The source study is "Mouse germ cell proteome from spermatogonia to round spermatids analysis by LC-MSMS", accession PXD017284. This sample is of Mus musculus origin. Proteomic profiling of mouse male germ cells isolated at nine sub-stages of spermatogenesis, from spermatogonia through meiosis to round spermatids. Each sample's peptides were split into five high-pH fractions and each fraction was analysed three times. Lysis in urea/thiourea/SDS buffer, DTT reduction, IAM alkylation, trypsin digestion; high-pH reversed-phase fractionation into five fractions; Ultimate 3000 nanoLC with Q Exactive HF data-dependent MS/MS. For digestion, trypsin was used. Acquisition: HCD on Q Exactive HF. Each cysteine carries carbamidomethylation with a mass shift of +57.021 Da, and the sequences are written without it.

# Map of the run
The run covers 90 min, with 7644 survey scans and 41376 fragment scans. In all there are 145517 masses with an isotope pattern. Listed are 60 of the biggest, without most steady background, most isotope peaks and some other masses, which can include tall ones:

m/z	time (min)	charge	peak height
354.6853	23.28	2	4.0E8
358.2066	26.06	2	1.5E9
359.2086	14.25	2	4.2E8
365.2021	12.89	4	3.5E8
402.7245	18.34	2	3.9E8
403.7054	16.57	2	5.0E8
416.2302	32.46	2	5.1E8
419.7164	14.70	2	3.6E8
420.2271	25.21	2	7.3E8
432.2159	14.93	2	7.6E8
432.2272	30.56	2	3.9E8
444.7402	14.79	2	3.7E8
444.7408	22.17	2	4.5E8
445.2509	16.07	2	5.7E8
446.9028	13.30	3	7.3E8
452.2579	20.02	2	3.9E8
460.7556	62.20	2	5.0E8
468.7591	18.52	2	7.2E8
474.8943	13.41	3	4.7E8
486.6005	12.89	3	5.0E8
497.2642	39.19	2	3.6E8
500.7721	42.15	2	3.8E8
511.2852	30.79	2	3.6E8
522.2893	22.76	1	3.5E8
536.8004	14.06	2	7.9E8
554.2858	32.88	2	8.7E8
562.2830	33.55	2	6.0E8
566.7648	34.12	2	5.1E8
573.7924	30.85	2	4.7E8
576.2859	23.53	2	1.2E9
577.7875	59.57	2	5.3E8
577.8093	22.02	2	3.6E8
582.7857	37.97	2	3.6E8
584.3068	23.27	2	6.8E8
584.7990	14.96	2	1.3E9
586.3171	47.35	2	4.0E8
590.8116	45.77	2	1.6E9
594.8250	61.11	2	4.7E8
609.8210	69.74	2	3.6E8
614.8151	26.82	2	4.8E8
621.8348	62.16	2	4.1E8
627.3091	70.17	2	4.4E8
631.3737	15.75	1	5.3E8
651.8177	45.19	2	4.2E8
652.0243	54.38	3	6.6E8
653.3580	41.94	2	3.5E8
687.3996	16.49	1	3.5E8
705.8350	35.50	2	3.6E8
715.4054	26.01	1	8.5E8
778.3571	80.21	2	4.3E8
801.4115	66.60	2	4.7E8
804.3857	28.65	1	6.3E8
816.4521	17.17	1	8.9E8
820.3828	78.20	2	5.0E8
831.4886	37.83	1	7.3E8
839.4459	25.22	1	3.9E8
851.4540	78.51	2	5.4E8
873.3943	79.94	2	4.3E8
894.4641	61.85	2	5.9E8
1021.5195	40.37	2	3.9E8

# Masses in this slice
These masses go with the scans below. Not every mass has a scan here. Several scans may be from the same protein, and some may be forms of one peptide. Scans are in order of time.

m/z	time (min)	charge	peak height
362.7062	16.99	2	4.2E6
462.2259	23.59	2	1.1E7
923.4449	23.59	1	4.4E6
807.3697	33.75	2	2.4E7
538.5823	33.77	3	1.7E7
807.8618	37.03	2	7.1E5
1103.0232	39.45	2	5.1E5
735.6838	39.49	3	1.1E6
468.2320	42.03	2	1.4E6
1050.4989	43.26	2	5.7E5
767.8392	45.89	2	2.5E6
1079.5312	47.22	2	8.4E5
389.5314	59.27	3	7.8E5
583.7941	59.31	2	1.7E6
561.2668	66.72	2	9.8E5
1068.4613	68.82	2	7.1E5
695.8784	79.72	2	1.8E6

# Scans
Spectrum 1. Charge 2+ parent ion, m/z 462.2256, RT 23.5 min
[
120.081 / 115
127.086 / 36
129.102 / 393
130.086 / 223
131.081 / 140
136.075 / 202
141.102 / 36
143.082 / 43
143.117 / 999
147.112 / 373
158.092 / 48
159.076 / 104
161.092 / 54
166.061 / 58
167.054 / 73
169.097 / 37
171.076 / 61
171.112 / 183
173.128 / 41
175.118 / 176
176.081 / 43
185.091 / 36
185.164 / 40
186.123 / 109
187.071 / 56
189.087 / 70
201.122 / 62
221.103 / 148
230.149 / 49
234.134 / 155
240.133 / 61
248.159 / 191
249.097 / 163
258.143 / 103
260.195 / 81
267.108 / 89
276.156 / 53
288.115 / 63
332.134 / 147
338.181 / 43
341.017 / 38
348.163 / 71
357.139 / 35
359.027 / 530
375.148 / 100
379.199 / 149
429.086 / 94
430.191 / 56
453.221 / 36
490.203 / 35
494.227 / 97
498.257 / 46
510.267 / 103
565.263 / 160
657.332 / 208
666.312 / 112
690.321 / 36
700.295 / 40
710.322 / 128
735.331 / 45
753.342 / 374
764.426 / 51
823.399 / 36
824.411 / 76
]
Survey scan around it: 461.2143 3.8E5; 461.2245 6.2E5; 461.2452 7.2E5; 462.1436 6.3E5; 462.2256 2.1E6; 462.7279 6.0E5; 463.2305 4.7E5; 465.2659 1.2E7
Fragment annotation: 147.112 (y1 +K); 248.159 (y2 +T); 379.199 (y3 +M); 494.227 (y4 +D); 565.263 (y5 +A); 666.312 (y6 +T); 753.342 (y7 +S); 171.112 (b2 +GL); 258.143 (b3 +S); 129.102 (y1-H2O); 130.086 (y1-NH3); 735.331 (y7-H2O); 240.133 (b3-H2O); 143.117 (a2); 230.149 (a3); 453.221 (p-H2O++); 159.076 (AD-CO internal); 161.092 (ST-CO internal); 171.076 (ST-H2O internal); 173.128 (LS-CO internal); 187.071 (AD internal); 189.087 (ST internal); 201.122 (LS internal); 375.148 (STAD internal)
Sequences that fit:
  GLSTADMTK (0.99)

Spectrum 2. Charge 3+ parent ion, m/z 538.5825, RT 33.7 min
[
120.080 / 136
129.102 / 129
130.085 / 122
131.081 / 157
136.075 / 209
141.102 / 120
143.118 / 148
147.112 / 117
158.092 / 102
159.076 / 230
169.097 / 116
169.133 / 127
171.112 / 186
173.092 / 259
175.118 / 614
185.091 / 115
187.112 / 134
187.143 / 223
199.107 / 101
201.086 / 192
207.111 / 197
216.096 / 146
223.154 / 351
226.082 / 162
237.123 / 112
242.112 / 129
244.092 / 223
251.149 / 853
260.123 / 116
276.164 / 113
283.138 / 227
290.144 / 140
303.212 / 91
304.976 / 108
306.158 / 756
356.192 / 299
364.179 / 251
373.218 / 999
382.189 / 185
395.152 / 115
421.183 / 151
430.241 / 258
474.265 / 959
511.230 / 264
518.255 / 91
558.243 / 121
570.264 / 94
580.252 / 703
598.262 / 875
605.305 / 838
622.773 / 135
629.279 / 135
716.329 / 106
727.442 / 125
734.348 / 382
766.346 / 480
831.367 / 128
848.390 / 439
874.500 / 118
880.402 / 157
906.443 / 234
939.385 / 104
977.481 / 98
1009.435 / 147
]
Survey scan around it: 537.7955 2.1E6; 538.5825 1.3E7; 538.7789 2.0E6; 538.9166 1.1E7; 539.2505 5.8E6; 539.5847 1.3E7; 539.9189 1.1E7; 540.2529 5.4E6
Fragment annotation: 175.118 (y1 +R); 276.164 (y2 +T); 373.218 (y3 +P); 187.112 (y3++); 474.265 (y4 +T); 605.305 (y5 +M); 734.348 (y6 +E); 848.390 (y7 +N); 251.149 (b2 +HL); 382.189 (b3 +M); 511.230 (b4 +E); 598.262 (b5 +S); 766.346 (b7 +PA); 880.402 (b8 +N); 1009.435 (b9 +E); 158.092 (y1-NH3); 356.192 (y3-NH3); 831.367 (y7-NH3); 364.179 (b3-H2O); 580.252 (b5-H2O); 223.154 (a2); 570.264 (a5); 141.102 (PA-CO internal); 169.097 (PA internal); 171.112 (TP-CO internal); 185.091 (SP internal); 199.107 (TP internal); 216.096 (NE-CO internal); 226.082 (NE-H2O internal); 244.092 (NE internal); 283.138 (PAN internal)
Sequences that fit:
  HLMESPANEMTPTR (0.99)

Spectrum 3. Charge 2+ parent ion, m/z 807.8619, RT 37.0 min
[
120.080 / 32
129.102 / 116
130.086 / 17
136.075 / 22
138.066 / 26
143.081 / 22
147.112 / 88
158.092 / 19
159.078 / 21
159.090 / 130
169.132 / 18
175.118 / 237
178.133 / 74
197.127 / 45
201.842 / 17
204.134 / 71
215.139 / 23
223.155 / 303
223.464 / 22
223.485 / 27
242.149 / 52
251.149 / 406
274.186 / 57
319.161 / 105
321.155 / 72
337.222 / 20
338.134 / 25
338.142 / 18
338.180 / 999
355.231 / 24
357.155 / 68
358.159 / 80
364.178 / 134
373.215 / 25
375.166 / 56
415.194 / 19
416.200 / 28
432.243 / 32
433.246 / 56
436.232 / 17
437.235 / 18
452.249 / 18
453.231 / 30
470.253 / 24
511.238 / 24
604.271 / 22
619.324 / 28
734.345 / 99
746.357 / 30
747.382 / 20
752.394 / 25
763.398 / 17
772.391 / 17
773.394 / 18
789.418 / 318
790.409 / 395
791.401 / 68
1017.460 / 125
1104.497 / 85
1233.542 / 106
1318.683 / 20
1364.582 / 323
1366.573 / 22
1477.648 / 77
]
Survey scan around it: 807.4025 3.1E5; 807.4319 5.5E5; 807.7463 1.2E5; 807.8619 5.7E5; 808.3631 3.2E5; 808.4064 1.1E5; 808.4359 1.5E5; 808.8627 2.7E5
Compared with scan 2, the neutral mass is about 0.98 Da heavier. Shared peaks include that scan's b2, b4, y1, y3 and y6.
Fragment annotation: 175.118 (y1 +R); 373.215 (y3 +PT); 734.345 (y6 +EMT); 1017.460 (y9 +PAN(+0.98)); 1104.497 (y10 +S); 1233.542 (y11 +E); 1364.582 (y12 +M); 1477.648 (y13 +L); 251.149 (b2 +HL); 511.238 (b4 +ME); 158.092 (y1-NH3); 364.178 (b3-H2O); 223.155 (a2)
Sequences that fit:
  HLMESPAN(+0.98)EMTPTR (0.95)

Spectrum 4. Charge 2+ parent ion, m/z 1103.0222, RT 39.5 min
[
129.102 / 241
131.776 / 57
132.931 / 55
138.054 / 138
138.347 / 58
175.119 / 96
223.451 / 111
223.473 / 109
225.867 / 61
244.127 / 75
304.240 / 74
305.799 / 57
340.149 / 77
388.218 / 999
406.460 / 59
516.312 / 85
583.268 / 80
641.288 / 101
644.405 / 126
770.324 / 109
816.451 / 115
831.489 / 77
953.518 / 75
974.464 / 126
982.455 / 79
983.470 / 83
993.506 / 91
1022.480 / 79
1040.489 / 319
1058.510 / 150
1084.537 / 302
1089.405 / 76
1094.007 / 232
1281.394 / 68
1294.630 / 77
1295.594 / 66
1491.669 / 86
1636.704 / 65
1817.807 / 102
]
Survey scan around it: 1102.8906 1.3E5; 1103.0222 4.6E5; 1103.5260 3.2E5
Fragment annotation: 388.218 (y4); 516.312 (y5 +K); 644.405 (y6 +K); 816.451 (y8 +GD); 953.518 (y9 +H); 1084.537 (y10 +M); 1491.669 (y13 +DEY); 1817.807 (b15); 129.102 (y1-H2O); 340.149 (b3-H2O); 583.268 (b5-H2O); 1094.007 (p-H2O++); 244.127 (DK internal)
Sequences that fit:
  ELDKDLDEYMHGDKKPGSK (0.90)

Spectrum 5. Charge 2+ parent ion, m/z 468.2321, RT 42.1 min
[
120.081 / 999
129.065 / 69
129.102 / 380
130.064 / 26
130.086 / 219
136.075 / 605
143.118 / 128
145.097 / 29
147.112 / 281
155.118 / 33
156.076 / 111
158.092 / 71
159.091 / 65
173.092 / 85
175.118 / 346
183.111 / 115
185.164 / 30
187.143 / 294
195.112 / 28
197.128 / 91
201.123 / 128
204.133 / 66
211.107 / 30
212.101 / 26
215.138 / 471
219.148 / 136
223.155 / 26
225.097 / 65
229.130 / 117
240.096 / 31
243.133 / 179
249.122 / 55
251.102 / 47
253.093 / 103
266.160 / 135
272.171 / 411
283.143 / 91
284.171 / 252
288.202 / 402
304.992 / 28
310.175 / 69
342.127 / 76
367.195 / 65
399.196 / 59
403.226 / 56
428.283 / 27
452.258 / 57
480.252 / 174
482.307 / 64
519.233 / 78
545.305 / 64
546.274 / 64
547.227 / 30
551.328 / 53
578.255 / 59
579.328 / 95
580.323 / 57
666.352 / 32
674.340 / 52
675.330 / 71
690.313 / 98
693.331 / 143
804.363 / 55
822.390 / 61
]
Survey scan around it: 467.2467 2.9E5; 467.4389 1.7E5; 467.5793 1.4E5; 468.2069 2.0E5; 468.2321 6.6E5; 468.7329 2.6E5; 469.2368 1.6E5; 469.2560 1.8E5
Fragment annotation: 147.112 (y1 +K); 284.171 (y2 +H); 399.196 (y3 +D); 546.274 (y4 +F); 693.331 (y5 +F); 822.390 (y6 +E); 243.133 (b2 +LE); 129.102 (y1-H2O); 130.086 (y1-NH3); 266.160 (y2-H2O); 675.330 (y5-H2O); 804.363 (y6-H2O); 215.138 (a2); 547.227 (FFDH internal); 120.081 (imm F)
Sequences that fit:
  LEFFDHK (0.99)

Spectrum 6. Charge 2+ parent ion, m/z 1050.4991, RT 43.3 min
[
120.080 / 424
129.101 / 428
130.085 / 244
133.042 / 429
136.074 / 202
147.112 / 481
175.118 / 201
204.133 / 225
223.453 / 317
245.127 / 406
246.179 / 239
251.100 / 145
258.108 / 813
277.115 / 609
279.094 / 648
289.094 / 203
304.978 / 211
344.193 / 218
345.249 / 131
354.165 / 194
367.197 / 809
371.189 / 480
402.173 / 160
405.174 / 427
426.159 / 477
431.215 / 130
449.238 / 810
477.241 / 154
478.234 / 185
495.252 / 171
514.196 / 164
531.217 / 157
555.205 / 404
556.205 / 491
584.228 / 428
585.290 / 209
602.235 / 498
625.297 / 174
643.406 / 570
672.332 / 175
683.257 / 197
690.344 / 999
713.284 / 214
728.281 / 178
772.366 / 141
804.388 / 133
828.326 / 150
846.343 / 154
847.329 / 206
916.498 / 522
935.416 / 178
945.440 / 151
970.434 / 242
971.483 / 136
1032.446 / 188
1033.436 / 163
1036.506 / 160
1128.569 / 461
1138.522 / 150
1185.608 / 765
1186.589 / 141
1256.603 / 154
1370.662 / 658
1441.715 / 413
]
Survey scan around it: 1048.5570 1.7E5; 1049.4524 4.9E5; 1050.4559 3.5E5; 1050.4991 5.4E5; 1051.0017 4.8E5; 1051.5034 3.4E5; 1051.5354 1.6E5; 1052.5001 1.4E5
Fragment annotation: 147.112 (y1 +K); 246.179 (y2 +V); 345.249 (y3 +V); 643.406 (y6 +GQL); 916.498 (y9 +GTD); 1128.569 (y11 +PD); 1185.608 (y12 +G); 1370.662 (y15 +GGA); 1441.715 (y16 +A); 258.108 (b2 +QE); 371.189 (b3 +L); 531.217 (b4 +C); 129.101 (y1-H2O); 130.085 (y1-NH3); 354.165 (b3-NH3); 514.196 (b4-NH3); 713.284 (b6-NH3); 133.042 (imm C(cam))
Sequences that fit:
  QELCQAGGAGPDGTDGQLVVK (0.99)

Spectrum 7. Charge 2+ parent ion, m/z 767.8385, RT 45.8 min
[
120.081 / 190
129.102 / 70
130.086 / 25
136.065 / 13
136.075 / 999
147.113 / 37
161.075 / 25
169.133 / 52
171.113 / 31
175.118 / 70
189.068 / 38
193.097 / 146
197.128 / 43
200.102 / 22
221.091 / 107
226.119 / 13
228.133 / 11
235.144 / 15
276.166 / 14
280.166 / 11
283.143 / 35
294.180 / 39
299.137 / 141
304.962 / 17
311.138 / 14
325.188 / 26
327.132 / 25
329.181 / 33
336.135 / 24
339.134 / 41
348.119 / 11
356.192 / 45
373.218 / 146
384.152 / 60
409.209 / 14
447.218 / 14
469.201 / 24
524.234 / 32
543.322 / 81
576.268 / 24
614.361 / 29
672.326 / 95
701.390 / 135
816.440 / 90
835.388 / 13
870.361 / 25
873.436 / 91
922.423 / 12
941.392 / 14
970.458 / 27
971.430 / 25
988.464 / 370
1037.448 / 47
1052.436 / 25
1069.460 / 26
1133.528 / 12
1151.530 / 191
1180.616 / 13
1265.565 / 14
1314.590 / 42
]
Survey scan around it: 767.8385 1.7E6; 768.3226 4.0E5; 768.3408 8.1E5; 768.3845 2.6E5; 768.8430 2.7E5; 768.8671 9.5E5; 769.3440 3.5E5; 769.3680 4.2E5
Fragment annotation: 175.118 (y1 +R); 276.166 (y2 +T); 373.218 (y3 +P); 543.322 (y5 +GL); 614.361 (y6 +A); 701.390 (y7 +S); 873.436 (y9 +GD); 988.464 (y10 +N(+0.98)); 1151.530 (y11 +Y); 576.268 (y11++); 1314.590 (y12 +Y); 221.091 (b2 +GY); 384.152 (b3 +Y); 356.192 (y3-NH3); 970.458 (y10-H2O); 971.430 (y10-NH3); 193.097 (a2); 171.113 (GL internal); 299.137 (YY-CO internal); 327.132 (YY internal); 329.181 (SAGL internal); 136.075 (imm Y)
Sequences that fit:
  GYYYN(+0.98)GDSAGLPTR (0.99)

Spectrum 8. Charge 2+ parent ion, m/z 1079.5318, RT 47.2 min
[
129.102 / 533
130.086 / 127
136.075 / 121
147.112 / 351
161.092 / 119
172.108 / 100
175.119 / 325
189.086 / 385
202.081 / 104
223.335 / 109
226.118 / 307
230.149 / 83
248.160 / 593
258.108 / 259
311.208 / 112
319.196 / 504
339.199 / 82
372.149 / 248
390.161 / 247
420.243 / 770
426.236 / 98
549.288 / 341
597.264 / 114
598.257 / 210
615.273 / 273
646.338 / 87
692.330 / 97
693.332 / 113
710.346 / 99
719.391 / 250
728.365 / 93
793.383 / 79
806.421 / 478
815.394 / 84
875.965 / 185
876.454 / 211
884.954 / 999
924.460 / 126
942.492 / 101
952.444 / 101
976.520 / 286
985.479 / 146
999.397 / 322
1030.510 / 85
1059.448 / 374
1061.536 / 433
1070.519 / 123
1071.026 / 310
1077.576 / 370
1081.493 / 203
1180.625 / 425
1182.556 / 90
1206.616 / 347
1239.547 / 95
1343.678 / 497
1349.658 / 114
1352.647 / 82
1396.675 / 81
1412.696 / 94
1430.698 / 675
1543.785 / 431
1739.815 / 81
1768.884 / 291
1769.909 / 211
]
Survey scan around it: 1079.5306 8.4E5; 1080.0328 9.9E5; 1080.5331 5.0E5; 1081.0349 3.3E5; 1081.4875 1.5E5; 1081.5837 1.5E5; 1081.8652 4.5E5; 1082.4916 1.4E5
Fragment annotation: 147.112 (y1 +K); 248.160 (y2 +T); 319.196 (y3 +A); 420.243 (y4 +T); 549.288 (y5 +E); 719.391 (y7 +GL); 806.421 (y8 +S); 976.520 (y10 +GL); 1077.576 (y11 +T); 1206.616 (y12 +E); 1343.678 (y13 +H); 1430.698 (y14 +S); 1543.785 (y15 +L); 1768.884 (y18 +PGA); 884.954 (y18++); 985.479 (y20++ +SN); 189.086 (b2 +TS); 390.161 (b4 +SN); 615.273 (b7 +PGA); 728.365 (b8 +L); 815.394 (b9 +S); 952.444 (b10 +H); 1081.493 (b11 +E); 1182.556 (b12 +T); 1239.547 (b13 +G); 1352.647 (b14 +L); 129.102 (y1-H2O); 130.086 (y1-NH3); 230.149 (y2-H2O); 1412.696 (y14-H2O); 875.965 (y18-H2O++); 876.454 (y18-NH3++); 258.108 (b3-H2O); 372.149 (b4-H2O); 597.264 (b7-H2O); 598.257 (b7-NH3); 710.346 (b8-H2O); 161.092 (a2); 1070.519 (p-H2O++); 1071.026 (p-NH3++); 202.081 (SN internal); 226.118 (PGA internal); 339.199 (PGAL internal); 426.236 (PGALS internal)
Sequences that fit:
  TSSNPGALSHETGLSGLETATK (0.99)

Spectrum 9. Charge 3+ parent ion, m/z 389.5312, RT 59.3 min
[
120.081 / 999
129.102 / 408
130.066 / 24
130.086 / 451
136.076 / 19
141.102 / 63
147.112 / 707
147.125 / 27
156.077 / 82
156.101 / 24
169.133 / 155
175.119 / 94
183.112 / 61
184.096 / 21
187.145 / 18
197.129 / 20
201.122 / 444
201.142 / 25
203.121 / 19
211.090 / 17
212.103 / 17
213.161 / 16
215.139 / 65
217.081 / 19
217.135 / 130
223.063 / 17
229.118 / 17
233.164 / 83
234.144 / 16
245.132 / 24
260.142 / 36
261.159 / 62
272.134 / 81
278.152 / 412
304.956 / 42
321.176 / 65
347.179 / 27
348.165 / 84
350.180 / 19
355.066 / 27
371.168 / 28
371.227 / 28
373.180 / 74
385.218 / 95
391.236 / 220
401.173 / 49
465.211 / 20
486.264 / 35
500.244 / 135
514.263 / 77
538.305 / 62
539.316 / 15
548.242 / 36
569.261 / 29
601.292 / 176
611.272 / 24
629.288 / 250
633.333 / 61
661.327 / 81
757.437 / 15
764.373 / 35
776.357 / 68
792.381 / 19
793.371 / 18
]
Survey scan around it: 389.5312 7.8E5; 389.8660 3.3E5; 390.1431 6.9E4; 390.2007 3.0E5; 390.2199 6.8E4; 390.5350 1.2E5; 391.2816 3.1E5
Fragment annotation: 147.112 (y1 +K); 278.152 (y2 +M); 391.236 (y3 +L); 538.305 (y4 +F); 229.118 (b2 +DL); 385.218 (b3 +R); 500.244 (b4 +D); 629.288 (b5 +E); 776.357 (b6 +F); 129.102 (y1-H2O); 130.086 (y1-NH3); 260.142 (y2-H2O); 611.272 (b5-H2O); 201.122 (a2); 601.292 (a5); 217.135 (LM-CO internal); 233.164 (FL-CO internal); 245.132 (LM internal); 261.159 (FL internal); 272.134 (RD internal); 514.263 (LRDE internal); 548.242 (RDEF internal); 120.081 (imm F)
Sequences that fit:
  DLRDEFLMK (0.99)

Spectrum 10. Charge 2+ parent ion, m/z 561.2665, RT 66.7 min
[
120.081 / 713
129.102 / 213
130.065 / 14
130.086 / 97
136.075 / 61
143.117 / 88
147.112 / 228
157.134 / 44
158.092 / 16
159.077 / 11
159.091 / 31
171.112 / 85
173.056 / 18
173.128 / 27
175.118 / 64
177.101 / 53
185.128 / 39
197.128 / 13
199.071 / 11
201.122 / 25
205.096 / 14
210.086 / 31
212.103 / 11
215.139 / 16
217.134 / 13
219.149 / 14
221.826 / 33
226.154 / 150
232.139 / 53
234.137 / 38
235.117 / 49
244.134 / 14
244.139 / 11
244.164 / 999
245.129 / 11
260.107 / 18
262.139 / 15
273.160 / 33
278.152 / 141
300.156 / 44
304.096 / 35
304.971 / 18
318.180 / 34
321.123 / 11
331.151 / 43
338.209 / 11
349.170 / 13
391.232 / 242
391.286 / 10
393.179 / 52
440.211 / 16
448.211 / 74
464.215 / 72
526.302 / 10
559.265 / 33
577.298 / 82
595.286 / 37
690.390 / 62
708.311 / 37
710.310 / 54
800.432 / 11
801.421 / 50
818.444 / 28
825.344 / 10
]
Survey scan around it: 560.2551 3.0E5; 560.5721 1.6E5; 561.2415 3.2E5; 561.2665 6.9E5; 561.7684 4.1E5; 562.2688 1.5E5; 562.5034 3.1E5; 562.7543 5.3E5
Fragment annotation: 147.112 (y1 +K); 278.152 (y2 +M); 393.179 (y3 +D); 464.215 (y4 +A); 577.298 (y5 +L); 690.390 (y6 +L); 818.444 (y7 +Q); 173.056 (b2 +DG); 304.096 (b3 +M); 129.102 (y1-H2O); 130.086 (y1-NH3); 800.432 (y7-H2O); 801.421 (y7-NH3)
Sequences that fit:
  DGMQLLADMK (0.99)
Further peaks fit a co-eluting peptide: HPNLDMFDDFSEGR (3+, m/z 560.57): 175.118 (y1); 232.139 (y2); 235.117 (b2); 448.211 (y4); 595.286 (y5); 708.311 (b6); 710.310 (y6)

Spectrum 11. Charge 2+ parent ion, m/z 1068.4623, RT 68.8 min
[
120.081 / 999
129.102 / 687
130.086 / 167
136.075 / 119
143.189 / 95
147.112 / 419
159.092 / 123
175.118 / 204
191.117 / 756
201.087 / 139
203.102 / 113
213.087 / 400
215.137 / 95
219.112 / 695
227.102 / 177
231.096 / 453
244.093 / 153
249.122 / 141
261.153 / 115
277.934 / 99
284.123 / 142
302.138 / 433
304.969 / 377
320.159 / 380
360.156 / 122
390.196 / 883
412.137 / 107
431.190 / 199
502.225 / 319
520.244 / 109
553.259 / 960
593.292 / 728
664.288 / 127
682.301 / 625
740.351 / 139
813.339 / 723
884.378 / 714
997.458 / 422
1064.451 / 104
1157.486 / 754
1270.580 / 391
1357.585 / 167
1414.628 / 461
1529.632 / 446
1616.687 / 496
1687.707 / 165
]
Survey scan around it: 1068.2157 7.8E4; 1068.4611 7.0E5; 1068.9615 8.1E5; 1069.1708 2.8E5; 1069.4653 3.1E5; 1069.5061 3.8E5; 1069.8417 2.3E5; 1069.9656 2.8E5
Fragment annotation: 147.112 (y1 +K); 390.196 (y4 +GGE); 553.259 (y5 +Y); 682.301 (y6 +E); 813.339 (y7 +M); 884.378 (y8 +A); 997.458 (y9 +L); 1157.486 (y10 +C); 1270.580 (y11 +L); 1414.628 (y13 +GS); 1616.687 (y15 +SD); 1687.707 (y16 +A); 219.112 (b2 +AF); 320.159 (b3 +T); 520.244 (b5 +EA); 129.102 (y1-H2O); 130.086 (y1-NH3); 664.288 (y6-H2O); 431.190 (b4-H2O); 502.225 (b5-H2O); 191.117 (a2); 201.087 (EA internal); 203.102 (TE-CO internal); 213.087 (TE-H2O internal); 231.096 (TE internal); 244.093 (GGE internal); 249.122 (FT internal); 120.081 (imm F); 136.075 (imm Y)
Sequences that fit:
  AFTEASDGSLCLAMEYGGEK (0.99)

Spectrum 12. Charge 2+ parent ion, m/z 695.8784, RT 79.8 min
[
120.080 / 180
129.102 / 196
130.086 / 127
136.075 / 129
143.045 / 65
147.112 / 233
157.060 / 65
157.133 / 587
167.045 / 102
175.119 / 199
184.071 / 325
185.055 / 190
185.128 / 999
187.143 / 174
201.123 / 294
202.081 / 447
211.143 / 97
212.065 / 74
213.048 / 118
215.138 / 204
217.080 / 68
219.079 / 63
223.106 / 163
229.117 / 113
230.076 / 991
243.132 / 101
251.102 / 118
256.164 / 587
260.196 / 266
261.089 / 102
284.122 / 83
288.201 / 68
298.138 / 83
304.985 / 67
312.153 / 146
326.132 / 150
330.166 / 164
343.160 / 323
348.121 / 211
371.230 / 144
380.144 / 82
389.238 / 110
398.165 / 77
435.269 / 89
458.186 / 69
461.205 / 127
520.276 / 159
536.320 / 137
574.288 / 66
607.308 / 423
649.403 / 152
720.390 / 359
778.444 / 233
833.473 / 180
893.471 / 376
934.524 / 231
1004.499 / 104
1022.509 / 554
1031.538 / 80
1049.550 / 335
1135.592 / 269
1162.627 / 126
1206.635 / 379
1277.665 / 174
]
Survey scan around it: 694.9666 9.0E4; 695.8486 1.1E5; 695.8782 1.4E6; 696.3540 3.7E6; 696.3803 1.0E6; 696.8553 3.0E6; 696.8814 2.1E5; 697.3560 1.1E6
Fragment annotation: 175.119 (y1 +R); 288.201 (y2 +L); 435.269 (y3 +F); 536.320 (y4 +T); 649.403 (y5 +L); 778.444 (y6 +E); 893.471 (y7 +D); 1022.509 (y8 +E); 1135.592 (y9 +L); 1206.635 (y10 +A); 1277.665 (y11 +A); 185.128 (b2 +IA); 256.164 (b3 +A); 1004.499 (y8-H2O); 157.133 (a2); 120.080 (imm F)
Sequences that fit:
  IAALEDELTFLR (0.99)

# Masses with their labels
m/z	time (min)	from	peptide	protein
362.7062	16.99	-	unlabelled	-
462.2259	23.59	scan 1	GLSTADMTK	Lap3
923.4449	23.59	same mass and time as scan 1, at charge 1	GLSTADMTK	Lap3
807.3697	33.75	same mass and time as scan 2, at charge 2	HLMESPANEMTPTR	Lap3
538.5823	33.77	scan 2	HLMESPANEMTPTR	Lap3
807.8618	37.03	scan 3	HLMESPAN(+0.98)EMTPTR	Lap3
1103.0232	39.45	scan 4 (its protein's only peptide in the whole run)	ELDKDLDEYMHGDKKPGSK	Phax (rests on one peptide)
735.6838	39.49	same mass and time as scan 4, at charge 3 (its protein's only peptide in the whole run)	ELDKDLDEYMHGDKKPGSK	Phax (rests on one peptide)
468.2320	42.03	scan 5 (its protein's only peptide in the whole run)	LEFFDHK	Dok1 (rests on one peptide)
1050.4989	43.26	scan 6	QELCQAGGAGPDGTDGQLVVK	Rdh14
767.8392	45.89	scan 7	GYYYN(+0.98)GDSAGLPTR	Atg7
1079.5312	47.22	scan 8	TSSNPGALSHETGLSGLETATK	Oxr1
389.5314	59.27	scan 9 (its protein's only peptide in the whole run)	DLRDEFLMK	Bnc2 (rests on one peptide)
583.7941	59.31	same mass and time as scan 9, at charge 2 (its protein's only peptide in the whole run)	DLRDEFLMK	Bnc2 (rests on one peptide)
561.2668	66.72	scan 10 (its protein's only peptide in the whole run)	DGMQLLADMK	Ptcd1 (rests on one peptide)
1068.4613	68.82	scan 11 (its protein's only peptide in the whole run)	AFTEASDGSLCLAMEYGGEK	Pbk (rests on one peptide)
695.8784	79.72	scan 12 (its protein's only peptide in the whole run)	IAALEDELTFLR	Mtfr2 (rests on one peptide)

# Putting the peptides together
- Scans 1, 2 and 3: 2 peptides of Cytosol aminopeptidase (Lap3, Q9CPY7). These scans cover residues 26-34 and 201-214 of its 519 residues.